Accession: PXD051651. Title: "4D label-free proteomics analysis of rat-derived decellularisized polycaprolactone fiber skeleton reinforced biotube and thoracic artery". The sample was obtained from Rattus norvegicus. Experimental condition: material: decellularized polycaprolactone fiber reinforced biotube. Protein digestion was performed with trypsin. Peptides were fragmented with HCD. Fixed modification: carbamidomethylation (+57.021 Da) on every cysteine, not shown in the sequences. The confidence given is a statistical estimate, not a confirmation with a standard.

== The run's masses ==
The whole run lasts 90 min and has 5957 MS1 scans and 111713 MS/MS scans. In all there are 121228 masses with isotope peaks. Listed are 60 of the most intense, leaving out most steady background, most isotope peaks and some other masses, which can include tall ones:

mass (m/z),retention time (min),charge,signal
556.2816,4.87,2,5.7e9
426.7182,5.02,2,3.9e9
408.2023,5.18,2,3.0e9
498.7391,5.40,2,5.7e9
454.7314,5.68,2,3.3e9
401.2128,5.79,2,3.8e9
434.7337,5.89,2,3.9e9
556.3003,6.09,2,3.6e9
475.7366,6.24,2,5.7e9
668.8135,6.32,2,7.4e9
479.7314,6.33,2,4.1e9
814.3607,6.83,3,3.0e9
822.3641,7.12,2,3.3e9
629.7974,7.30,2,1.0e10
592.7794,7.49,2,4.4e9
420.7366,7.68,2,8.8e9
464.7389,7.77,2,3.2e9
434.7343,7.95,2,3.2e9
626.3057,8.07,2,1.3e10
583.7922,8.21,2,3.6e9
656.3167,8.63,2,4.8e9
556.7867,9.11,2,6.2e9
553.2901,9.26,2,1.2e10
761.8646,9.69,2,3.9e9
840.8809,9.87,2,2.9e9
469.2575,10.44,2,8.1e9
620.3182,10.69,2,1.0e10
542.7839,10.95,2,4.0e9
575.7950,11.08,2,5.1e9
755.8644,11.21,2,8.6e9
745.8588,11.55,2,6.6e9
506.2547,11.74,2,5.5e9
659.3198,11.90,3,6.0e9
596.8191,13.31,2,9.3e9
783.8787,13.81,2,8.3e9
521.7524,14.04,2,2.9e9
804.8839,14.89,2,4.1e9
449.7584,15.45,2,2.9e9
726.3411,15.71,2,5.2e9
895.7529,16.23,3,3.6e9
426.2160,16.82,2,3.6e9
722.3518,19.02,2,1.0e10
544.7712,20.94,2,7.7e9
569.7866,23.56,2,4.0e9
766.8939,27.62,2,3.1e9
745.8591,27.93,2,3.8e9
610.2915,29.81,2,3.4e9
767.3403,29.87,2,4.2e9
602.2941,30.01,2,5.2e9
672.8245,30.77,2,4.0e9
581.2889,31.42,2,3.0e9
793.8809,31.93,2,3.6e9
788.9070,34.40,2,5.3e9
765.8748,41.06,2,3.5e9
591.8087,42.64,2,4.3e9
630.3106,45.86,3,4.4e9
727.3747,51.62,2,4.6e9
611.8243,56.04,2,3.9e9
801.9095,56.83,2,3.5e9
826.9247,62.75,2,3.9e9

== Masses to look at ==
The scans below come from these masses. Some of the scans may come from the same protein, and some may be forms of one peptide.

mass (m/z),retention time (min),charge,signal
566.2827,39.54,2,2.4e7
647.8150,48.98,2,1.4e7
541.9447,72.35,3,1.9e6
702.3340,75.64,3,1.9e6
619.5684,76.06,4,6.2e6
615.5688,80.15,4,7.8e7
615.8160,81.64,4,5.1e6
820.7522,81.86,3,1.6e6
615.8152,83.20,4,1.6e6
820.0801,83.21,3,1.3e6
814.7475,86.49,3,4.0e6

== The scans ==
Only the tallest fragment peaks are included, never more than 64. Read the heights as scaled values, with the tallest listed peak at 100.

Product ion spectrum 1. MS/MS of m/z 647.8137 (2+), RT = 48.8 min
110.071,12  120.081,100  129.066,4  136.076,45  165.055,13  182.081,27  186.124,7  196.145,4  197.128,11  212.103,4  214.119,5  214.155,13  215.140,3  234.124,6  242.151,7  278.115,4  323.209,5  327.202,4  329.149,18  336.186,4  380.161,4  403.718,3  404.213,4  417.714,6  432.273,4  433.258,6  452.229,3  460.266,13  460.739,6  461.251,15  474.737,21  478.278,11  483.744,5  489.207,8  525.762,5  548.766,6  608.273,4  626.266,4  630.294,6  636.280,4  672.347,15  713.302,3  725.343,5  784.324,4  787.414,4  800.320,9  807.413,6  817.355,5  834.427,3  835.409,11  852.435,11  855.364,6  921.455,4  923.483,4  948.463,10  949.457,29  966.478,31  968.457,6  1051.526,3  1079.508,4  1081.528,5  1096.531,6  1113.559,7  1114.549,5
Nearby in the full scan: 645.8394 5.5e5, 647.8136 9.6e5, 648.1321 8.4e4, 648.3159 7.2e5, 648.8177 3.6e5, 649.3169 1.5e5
Matched peaks:
mz,ion
110.07,immonium H
120.08,immonium F
136.08,immonium Y
182.08,y1
212.10,internal PN
214.16,a2
242.15,b2
278.12,internal NY
323.21,b3-H2O
329.15,y2
336.19,b6-H2O(2+)
417.71,b7-H2O(2+)
460.27,b4-H2O
461.25,b4-NH3
474.74,b8-H2O(2+)
478.28,b4
483.74,b8(2+)
489.21,internal PNYN
548.77,b9-NH3(2+)
636.28,internal PNYNF
672.35,b6-NH3
800.32,y6-NH3
817.36,y6
834.43,b7-H2O
835.41,b7-NH3
852.44,b7
948.46,b8-H2O
949.46,b8-NH3
966.48,b8
1096.53,b9-NH3
1113.56,b9
Peptide: QIVHPNYNFY
Confidence: 99%
Could also be: none close

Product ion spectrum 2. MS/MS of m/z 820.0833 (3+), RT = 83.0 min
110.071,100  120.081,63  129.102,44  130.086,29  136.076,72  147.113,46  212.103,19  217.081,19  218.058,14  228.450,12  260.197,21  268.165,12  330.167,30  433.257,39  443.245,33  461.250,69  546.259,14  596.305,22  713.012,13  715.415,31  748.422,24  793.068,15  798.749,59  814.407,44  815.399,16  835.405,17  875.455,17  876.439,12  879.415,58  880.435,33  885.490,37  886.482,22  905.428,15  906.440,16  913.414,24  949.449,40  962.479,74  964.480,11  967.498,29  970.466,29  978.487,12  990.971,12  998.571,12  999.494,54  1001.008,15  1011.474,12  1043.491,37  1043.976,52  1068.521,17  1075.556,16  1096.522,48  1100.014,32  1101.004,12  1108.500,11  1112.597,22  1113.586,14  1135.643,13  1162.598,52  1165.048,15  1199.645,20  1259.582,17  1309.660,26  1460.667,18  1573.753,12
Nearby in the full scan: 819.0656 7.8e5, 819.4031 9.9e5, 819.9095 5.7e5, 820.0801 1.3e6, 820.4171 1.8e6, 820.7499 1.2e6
Matched peaks:
mz,ion
110.07,immonium H
120.08,immonium F
129.10,y1-H2O
130.09,y1-NH3
136.08,immonium Y
147.11,y1
212.10,internal PN
260.20,y2
433.26,a4
443.25,y7(2+)
461.25,b4
748.42,y6
798.75,parent-CH4SO(3+)
814.41,parent-NH3(3+)
835.41,b7
885.49,y7
913.41,b15(2+)
949.45,b8
967.50,y16-CH4SO(2+)
990.97,y16-NH3(2+)
998.57,y8
999.49,y16(2+)
1043.49,b17(2+)
1068.52,a9
1096.52,b9
1100.01,b18(2+)
1112.60,y9
1135.64,y10-CH4SO
1199.65,y10
1259.58,b10
1460.67,b12
1573.75,b13
Peptide: (-17.03)-QIVHPNYNFYSNLHDIM(+15.99)LLK
Confidence: 90%
Could also be: none close

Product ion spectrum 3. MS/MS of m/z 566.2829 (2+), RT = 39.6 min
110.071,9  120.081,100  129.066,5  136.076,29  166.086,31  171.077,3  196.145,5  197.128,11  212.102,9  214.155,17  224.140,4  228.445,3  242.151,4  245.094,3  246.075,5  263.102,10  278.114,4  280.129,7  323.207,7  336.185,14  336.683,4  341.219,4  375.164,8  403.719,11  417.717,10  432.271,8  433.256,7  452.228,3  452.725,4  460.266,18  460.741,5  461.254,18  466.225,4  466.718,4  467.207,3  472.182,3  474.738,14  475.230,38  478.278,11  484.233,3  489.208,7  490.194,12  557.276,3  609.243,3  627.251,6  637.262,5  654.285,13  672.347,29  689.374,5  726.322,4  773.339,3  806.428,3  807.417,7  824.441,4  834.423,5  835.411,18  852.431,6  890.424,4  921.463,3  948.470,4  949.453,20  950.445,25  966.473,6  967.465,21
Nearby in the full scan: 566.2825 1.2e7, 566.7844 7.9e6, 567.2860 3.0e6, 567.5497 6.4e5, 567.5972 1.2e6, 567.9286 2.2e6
Against scan 1, this peptide measures about 163.06 Da lighter. Recurring here: that scan's b2, b4, b7 and b8. Shifted by that mass: scan 1's y2 to 166.09 (y1 here), y6 to 654.29 (y5 here).
Matched peaks:
mz,ion
110.07,immonium H
120.08,immonium F
136.08,immonium Y
166.09,y1
212.10,internal PN
214.16,a2
224.14,b2-H2O
242.15,b2
263.10,y2-NH3
278.11,internal NY
280.13,y2
323.21,b3-H2O
336.19,b6-H2O(2+)
336.68,b6-NH3(2+)
341.22,b3
375.16,internal PNY
417.72,b7-H2O(2+)
460.27,b4-H2O
461.25,b4-NH3
474.74,b8-H2O(2+)
475.23,b8-NH3(2+)
478.28,b4
489.21,internal PNYN
557.28,parent-H2O(2+)
637.26,y5-NH3
654.29,y5
672.35,b6-NH3
689.37,b6
824.44,a7
834.42,b7-H2O
835.41,b7-NH3
852.43,b7
890.42,y7
948.47,b8-H2O
949.45,b8-NH3
966.47,b8
Peptide: QIVHPNYNF
Confidence: 99%
Could also be: none close

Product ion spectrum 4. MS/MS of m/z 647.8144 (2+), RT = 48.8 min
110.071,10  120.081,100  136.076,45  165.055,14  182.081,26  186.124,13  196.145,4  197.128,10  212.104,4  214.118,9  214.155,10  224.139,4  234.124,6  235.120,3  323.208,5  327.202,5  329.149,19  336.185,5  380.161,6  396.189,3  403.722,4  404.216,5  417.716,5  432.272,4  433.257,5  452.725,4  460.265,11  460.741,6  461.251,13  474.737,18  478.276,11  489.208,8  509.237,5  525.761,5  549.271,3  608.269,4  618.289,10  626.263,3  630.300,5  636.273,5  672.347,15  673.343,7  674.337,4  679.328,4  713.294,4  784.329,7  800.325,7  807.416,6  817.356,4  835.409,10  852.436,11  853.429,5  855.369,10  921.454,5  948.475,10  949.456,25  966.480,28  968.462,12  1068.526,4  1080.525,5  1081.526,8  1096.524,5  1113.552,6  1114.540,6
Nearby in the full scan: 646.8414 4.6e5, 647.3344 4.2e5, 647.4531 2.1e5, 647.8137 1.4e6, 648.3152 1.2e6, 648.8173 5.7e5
Same precursor as scan 1 and at about the same time. Recurring here: that scan's b4, b7, b8, b9, y1, y2 and y6.
Matched peaks:
mz,ion
110.07,immonium H
120.08,immonium F
136.08,immonium Y
182.08,y1
212.10,internal PN
214.16,a2
224.14,b2-H2O
235.12,internal HP
323.21,b3-H2O
329.15,y2
336.19,b6-H2O(2+)
417.72,b7-H2O(2+)
460.27,b4-H2O
461.25,b4-NH3
474.74,b8-H2O(2+)
478.28,b4
489.21,internal PNYN
636.27,internal PNYNF
672.35,b6-NH3
800.33,y6-NH3
817.36,y6
835.41,b7-NH3
852.44,b7
948.48,b8-H2O
949.46,b8-NH3
966.48,b8
1096.52,b9-NH3
1113.55,b9
Peptide: QIVHPNYNFY
Confidence: 80%
Could also be: none close

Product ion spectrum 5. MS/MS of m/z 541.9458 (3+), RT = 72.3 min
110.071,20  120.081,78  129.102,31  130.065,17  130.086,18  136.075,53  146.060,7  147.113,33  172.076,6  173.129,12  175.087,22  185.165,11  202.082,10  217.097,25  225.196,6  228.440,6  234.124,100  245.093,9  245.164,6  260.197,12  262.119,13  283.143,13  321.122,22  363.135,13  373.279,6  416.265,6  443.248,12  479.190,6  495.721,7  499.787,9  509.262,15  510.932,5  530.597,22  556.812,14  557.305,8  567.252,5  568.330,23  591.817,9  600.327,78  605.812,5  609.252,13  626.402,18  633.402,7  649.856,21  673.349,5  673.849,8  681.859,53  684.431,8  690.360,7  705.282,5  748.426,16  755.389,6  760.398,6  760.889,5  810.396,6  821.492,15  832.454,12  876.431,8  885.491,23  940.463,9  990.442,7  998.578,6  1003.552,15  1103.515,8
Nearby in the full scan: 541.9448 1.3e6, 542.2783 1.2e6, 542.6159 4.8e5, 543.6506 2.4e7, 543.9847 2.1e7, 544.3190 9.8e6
Against scan 2, this peptide measures about 834.41 Da lighter. The peaks in common include that scan's y1, y2, y6, y7, y7(2+) and y8.
Matched peaks:
mz,ion
110.07,immonium H
120.08,immonium F
129.10,y1-H2O
130.09,y1-NH3
136.08,immonium Y
147.11,y1
202.08,internal SN
234.12,a2
245.09,b2-NH3
260.20,y2
262.12,b2
373.28,y3
443.25,y7(2+)
499.79,y8(2+)
556.81,y9(2+)
568.33,y10-CH4SO(2+)
591.82,y10-NH3(2+)
600.33,y10(2+)
633.40,y5
649.86,y11-CH4SO(2+)
673.35,y11-NH3(2+)
673.85,y11-NH3(2+) 13C
681.86,y11(2+)
684.43,y6-CH4SO
748.43,y6
755.39,y12(2+)
821.49,y7-CH4SO
885.49,y7
998.58,y8
Peptide: NFYSNLHDIM(+15.99)LLK
Confidence: 99%
Could also be: none close

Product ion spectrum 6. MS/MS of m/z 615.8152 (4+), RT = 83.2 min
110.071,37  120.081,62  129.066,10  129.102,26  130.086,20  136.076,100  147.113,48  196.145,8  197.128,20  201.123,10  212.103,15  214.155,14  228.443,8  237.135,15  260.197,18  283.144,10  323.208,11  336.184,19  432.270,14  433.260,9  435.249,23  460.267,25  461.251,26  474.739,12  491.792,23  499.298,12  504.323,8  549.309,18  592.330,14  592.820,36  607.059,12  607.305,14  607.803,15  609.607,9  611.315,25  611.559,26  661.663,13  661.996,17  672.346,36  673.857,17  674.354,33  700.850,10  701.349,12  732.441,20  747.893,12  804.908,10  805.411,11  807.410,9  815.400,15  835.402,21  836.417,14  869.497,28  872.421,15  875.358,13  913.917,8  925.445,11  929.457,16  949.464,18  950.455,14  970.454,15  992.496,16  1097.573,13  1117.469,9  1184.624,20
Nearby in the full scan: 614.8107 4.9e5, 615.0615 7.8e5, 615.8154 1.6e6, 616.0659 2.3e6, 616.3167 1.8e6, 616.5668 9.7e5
Matched peaks:
mz,ion
110.07,immonium H
120.08,immonium F
129.10,y1-H2O
130.09,y1-NH3
136.08,immonium Y
147.11,y1
212.10,internal PN
214.16,a2
237.14,internal VH
260.20,y2
323.21,b3-H2O
336.18,b6-H2O(2+)
435.25,y7(2+)
460.27,b4-H2O
461.25,b4-NH3
474.74,b8-H2O(2+)
491.79,y8(2+)
504.32,y4
549.31,y9(2+)
592.82,y10(2+)
611.32,parent-H2O(4+)
611.56,parent-NH3(4+)
661.66,y16(3+)
662.00,y16(3+) 13C
672.35,b6-NH3
674.35,y11(2+)
732.44,y6
747.89,y12(2+)
804.91,y13(2+)
805.41,y13(2+) 13C
835.40,b7-NH3
869.50,y7
913.92,b15-NH3(2+)
949.46,b8-NH3
970.45,b16-NH3(2+)
1184.62,y10
Peptide: QIVHPNYNFYSN(+0.98)LHDIMLLK
Confidence: 98%
Could also be: none close

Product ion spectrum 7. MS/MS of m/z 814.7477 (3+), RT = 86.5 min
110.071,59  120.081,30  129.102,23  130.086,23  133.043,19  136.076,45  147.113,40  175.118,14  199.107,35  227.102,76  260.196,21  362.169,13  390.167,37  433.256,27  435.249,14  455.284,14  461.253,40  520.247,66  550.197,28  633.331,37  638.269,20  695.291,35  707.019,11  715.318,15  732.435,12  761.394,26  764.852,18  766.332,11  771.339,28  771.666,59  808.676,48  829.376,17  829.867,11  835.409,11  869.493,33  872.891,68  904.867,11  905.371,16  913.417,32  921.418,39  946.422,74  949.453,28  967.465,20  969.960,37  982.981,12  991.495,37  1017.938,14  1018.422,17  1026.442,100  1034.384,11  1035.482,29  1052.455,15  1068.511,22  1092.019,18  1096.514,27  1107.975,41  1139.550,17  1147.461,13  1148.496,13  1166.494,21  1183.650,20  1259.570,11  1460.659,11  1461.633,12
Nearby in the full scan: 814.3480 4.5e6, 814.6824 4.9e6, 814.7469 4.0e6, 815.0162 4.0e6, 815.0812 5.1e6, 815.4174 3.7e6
Against scan 2, this peptide measures about 16.01 Da lighter. Recurring here: scan 2's b4, b7, b8, b9, b12, b15(2+), y1 and y2. Moved by the same mass, divided by the ion's charge: scan 2's b17(2+) to 1035.48, b18(2+) to 1092.02, y7 to 869.49, y7(2+) to 435.25, y10 to 1183.65.
Matched peaks:
mz,ion
110.07,immonium H
120.08,immonium F
129.10,y1-H2O
130.09,y1-NH3
136.08,immonium Y
147.11,y1
260.20,y2
433.26,a4
435.25,y7(2+)
461.25,b4
707.02,y17(3+)
732.44,y6
835.41,b7
869.49,y7
913.42,b15(2+)
949.45,b8
969.96,b16(2+)
982.98,y16-NH3(2+)
991.50,y16(2+)
1035.48,b17(2+)
1092.02,b18(2+)
1096.51,b9
1139.55,b19-H2O(2+)
1183.65,y10
1460.66,b12
Peptide: (-17.03)-QIVHPNYNFYSNLHDIMLLK
Confidence: 99%
Could also be: none close

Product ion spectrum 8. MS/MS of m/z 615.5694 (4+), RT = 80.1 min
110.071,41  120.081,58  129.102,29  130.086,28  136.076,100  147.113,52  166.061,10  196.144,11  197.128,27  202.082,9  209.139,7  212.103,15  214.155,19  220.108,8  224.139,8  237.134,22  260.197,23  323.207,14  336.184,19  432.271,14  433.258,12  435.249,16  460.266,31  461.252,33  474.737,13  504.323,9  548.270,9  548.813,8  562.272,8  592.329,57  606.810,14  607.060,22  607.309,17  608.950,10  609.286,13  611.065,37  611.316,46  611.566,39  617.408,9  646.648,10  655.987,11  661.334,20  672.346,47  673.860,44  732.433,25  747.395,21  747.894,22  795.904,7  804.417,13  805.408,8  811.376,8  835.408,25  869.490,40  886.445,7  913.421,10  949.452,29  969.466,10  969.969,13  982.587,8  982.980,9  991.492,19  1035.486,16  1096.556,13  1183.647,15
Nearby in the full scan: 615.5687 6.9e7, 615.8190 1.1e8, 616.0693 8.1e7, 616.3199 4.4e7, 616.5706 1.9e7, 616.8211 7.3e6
Against scan 6, this peptide measures about 0.98 Da lighter. The peaks in common include that scan's y1, y2, y4, y6, y7 and y7(2+). Shifted by that mass, divided by the ion's charge: scan 6's y9(2+) to 548.81, y10 to 1183.65, y10(2+) to 592.33, y11(2+) to 673.86, y12(2+) to 747.40.
Matched peaks:
mz,ion
110.07,immonium H
120.08,immonium F
129.10,y1-H2O
130.09,y1-NH3
136.08,immonium Y
147.11,y1
202.08,internal SN
209.14,internal VH-CO
212.10,internal PN
214.16,a2
224.14,b2-H2O
237.13,internal VH
260.20,y2
323.21,b3-H2O
336.18,b6-H2O(2+)
435.25,y7(2+)
460.27,b4-H2O
461.25,b4-NH3
474.74,b8-H2O(2+)
504.32,y4
548.27,b9-H2O(2+)
548.81,y9(2+)
592.33,y10(2+)
611.07,parent-H2O(4+)
611.32,parent-NH3(4+)
611.57,parent-NH3(4+) 13C
617.41,y5
661.33,y16(3+)
672.35,b6-NH3
673.86,y11(2+)
732.43,y6
747.40,y12(2+)
747.89,y12(2+) 13C
804.42,y13(2+)
835.41,b7-NH3
869.49,y7
913.42,b15-NH3(2+)
949.45,b8-NH3
969.47,b16-H2O(2+)
969.97,b16-NH3(2+)
982.98,y16-NH3(2+)
991.49,y16(2+)
1035.49,b17-NH3(2+)
1183.65,y10
Peptide: QIVHPNYNFYSNLHDIMLLK
Confidence: 99%
Could also be: none close

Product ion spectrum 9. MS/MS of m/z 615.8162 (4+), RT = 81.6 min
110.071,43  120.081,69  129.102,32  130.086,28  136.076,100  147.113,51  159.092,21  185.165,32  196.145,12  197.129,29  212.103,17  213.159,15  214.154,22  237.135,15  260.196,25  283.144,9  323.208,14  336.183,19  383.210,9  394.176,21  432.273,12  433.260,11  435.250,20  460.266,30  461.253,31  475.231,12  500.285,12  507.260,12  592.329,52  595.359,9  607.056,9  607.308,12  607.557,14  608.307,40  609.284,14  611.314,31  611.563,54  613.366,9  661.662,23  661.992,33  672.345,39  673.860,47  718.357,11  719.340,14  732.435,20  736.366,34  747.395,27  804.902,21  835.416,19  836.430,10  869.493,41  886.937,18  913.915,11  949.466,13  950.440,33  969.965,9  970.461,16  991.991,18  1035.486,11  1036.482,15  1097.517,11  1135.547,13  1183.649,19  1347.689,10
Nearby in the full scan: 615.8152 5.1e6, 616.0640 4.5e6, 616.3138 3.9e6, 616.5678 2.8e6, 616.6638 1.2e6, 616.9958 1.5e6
The same precursor as scan 6, but 2 min earlier. A modification may sit on another residue here, which would move the fragments between the two sites. The peaks in common include scan 6's y1, y2, y6, y7, y7(2+), y13(2+) and y16(3+).
Matched peaks:
mz,ion
110.07,immonium H
120.08,immonium F
129.10,y1-H2O
130.09,y1-NH3
136.08,immonium Y
147.11,y1
185.17,internal IV-CO
212.10,internal PN
213.16,internal IV
214.15,a2
237.14,internal VH
260.20,y2
323.21,b3-H2O
336.18,b6-H2O(2+)
435.25,y7(2+)
460.27,b4-H2O
461.25,b4-NH3
475.23,b8-H2O(2+)
592.33,y10(2+)
611.31,parent-H2O(4+)
611.56,parent-NH3(4+)
661.66,y16(3+)
661.99,y16(3+) 13C
672.35,b6-NH3
673.86,y11(2+)
732.44,y6
747.40,y12(2+)
804.90,y13(2+)
835.42,b7-NH3
869.49,y7
913.92,b15-NH3(2+)
950.44,b8-NH3
969.97,b16-H2O(2+)
970.46,b16-NH3(2+)
991.99,y16(2+)
1035.49,b17-H2O(2+)
1183.65,y10
Peptide: QIVHPNYN(+0.98)FYSNLHDIMLLK
Confidence: 75%
Could also be: QIVHPN(+0.98)YNFYSNLHDIMLLK (confidence 15%)
Positional isomers that this scan does not fully resolve.

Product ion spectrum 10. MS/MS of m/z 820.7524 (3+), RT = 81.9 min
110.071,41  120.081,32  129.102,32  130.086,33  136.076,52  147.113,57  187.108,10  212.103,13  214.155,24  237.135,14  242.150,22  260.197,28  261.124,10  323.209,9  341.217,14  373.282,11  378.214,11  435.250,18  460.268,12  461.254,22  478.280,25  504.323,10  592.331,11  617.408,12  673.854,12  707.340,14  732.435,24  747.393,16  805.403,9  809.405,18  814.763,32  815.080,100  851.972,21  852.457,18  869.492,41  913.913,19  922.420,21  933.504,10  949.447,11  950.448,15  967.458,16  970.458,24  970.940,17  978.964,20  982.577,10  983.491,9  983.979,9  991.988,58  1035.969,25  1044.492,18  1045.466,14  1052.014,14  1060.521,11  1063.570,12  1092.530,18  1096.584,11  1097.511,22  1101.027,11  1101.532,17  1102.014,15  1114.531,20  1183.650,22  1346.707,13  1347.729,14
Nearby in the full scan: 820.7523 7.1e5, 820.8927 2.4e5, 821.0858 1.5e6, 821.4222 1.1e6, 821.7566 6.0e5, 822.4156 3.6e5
Same neutral mass as scan 6, in a different charge state. A modification may sit on another residue here, which would move the fragments between the two sites. Recurring here: scan 6's y1, y2, y4, y6, y7 and y7(2+).
Matched peaks:
mz,ion
110.07,immonium H
120.08,immonium F
129.10,y1-H2O
130.09,y1-NH3
136.08,immonium Y
147.11,y1
212.10,internal PN
214.16,a2
237.14,internal VH
242.15,b2
260.20,y2
323.21,b3-H2O
341.22,b3
373.28,y3
435.25,y7(2+)
460.27,b4-H2O
461.25,b4-NH3
478.28,b4
504.32,y4
592.33,y10(2+)
617.41,y5
673.85,y11(2+)
732.44,y6
747.39,y12(2+)
815.08,parent-NH3(3+)
852.46,y7-NH3
869.49,y7
913.91,b15-NH3(2+)
922.42,b15(2+)
949.45,b8-H2O
950.45,b8-NH3
967.46,b8
970.46,b16-NH3(2+)
978.96,b16(2+)
982.58,y8
991.99,y16(2+)
1035.97,b17-NH3(2+)
1044.49,b17(2+)
1052.01,y17-NH3(2+)
1060.52,y17(2+)
1092.53,b18-NH3(2+)
1097.51,b9-NH3
1101.03,b18(2+)
1101.53,y18-NH3(2+)
1114.53,b9
1183.65,y10
1346.71,y11
Peptide: QIVHPNYN(+0.98)FYSNLHDIMLLK
Confidence: 70%
Could also be: QIVHPN(+0.98)YNFYSNLHDIMLLK (confidence 25%)
Positional isomers that this scan does not fully resolve.

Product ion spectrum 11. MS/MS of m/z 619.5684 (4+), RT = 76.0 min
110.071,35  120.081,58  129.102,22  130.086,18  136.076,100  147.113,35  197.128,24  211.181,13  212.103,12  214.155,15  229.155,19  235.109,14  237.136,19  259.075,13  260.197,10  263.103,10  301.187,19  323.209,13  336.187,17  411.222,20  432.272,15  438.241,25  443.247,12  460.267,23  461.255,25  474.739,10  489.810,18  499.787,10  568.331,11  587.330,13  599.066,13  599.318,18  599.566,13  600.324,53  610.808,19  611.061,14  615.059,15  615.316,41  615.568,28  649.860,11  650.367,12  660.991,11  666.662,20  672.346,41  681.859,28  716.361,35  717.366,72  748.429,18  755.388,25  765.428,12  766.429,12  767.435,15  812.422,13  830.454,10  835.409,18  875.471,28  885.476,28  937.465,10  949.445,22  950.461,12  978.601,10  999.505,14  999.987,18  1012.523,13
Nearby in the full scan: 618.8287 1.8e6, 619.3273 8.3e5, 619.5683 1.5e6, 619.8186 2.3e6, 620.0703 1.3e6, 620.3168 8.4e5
Compared with scan 8, this peptide measures about 16.00 Da heavier. Shared peaks include that scan's y1 and y2. Shifted by that mass, divided by the ion's charge: that scan's y6 to 748.43, y7 to 885.48, y7(2+) to 443.25, y10(2+) to 600.32, y11(2+) to 681.86.
Matched peaks:
mz,ion
110.07,immonium H
120.08,immonium F
129.10,y1-H2O
130.09,y1-NH3
136.08,immonium Y
147.11,y1
212.10,internal PN
214.16,a2
237.14,internal VH
260.20,y2
323.21,b3-H2O
336.19,b6-H2O(2+)
443.25,y7(2+)
460.27,b4-H2O
461.26,b4-NH3
474.74,b8-H2O(2+)
499.79,y8(2+)
568.33,y10-CH4SO(2+)
600.32,y10(2+)
615.06,parent-H2O(4+)
615.32,parent-NH3(4+)
615.57,parent-NH3(4+) 13C
649.86,y11-CH4SO(2+)
650.37,y11-CH4SO(2+) 13C
666.66,y16(3+)
672.35,b6-NH3
681.86,y11(2+)
748.43,y6
755.39,y12(2+)
812.42,y13(2+)
835.41,b7-NH3
885.48,y7
949.45,b8-NH3
999.51,y16(2+)
Peptide: QIVHPNYNFYSNLHDIM(+15.99)LLK
Confidence: 99%
Could also be: none close

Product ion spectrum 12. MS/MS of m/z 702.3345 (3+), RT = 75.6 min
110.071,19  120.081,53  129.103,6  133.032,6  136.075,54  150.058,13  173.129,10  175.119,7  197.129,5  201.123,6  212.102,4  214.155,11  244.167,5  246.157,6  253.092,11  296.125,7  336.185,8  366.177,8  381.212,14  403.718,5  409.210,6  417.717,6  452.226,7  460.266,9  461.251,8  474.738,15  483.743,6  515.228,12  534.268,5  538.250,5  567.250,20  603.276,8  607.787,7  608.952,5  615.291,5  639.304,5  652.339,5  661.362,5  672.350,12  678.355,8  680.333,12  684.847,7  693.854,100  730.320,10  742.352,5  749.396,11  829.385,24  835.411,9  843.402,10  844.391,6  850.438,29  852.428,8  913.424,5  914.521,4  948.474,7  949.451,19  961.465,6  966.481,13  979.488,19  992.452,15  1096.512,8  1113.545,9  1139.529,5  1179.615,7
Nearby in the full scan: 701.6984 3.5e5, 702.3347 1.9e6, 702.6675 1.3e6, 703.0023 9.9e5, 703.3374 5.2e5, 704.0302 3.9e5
Compared with scan 8, this peptide measures about 354.27 Da lighter. Moved by the same mass: scan 8's y4 to 150.06 (y1 here), y7 to 515.23 (y4 here), y10 to 829.39 (y7 here).
Matched peaks:
mz,ion
110.07,immonium H
120.08,immonium F
136.08,immonium Y
150.06,y1
212.10,internal PN
214.16,a2
253.09,internal HD
336.19,b6-H2O(2+)
366.18,internal LHD
417.72,b7-H2O(2+)
452.23,internal SNLH
460.27,b4-H2O
461.25,b4-NH3
474.74,b8-H2O(2+)
483.74,b8(2+)
515.23,y4
672.35,b6-NH3
742.35,y6
829.39,y7
835.41,b7-NH3
852.43,b7
913.42,b15-NH3(2+)
948.47,b8-H2O
949.45,b8-NH3
966.48,b8
992.45,y8
1096.51,b9-NH3
1113.55,b9
1139.53,y9
Peptide: QIVHPNYNFYSNLHDIM
Confidence: 90%
Could also be: none close

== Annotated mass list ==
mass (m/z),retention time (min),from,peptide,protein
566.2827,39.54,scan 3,QIVHPNYNF,Mcpt1
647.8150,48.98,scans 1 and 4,QIVHPNYNFY,Mcpt1
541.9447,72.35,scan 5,NFYSNLHDIM(+15.99)LLK,Mcpt1
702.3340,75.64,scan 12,QIVHPNYNFYSNLHDIM,Mcpt1
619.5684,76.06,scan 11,QIVHPNYNFYSNLHDIM(+15.99)LLK,Mcpt1
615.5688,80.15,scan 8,QIVHPNYNFYSNLHDIMLLK,Mcpt1
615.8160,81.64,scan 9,QIVHPNYN(+0.98)FYSNLHDIMLLK (site uncertain),Mcpt1
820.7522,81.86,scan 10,QIVHPNYN(+0.98)FYSNLHDIMLLK (site uncertain),Mcpt1
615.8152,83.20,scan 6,QIVHPNYNFYSN(+0.98)LHDIMLLK,Mcpt1
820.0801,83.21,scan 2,(-17.03)-QIVHPNYNFYSNLHDIM(+15.99)LLK,Mcpt1
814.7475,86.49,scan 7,(-17.03)-QIVHPNYNFYSNLHDIMLLK,Mcpt1

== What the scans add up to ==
- Scans 1, 2, 3, 5, 6, 7, 8, 9, 10, 11 and 12: 5 peptides of Mast cell protease 1 (Mcpt1, P09650). These scans cover residues 95-114 of its 260 residues. Scan 4 may belong here too.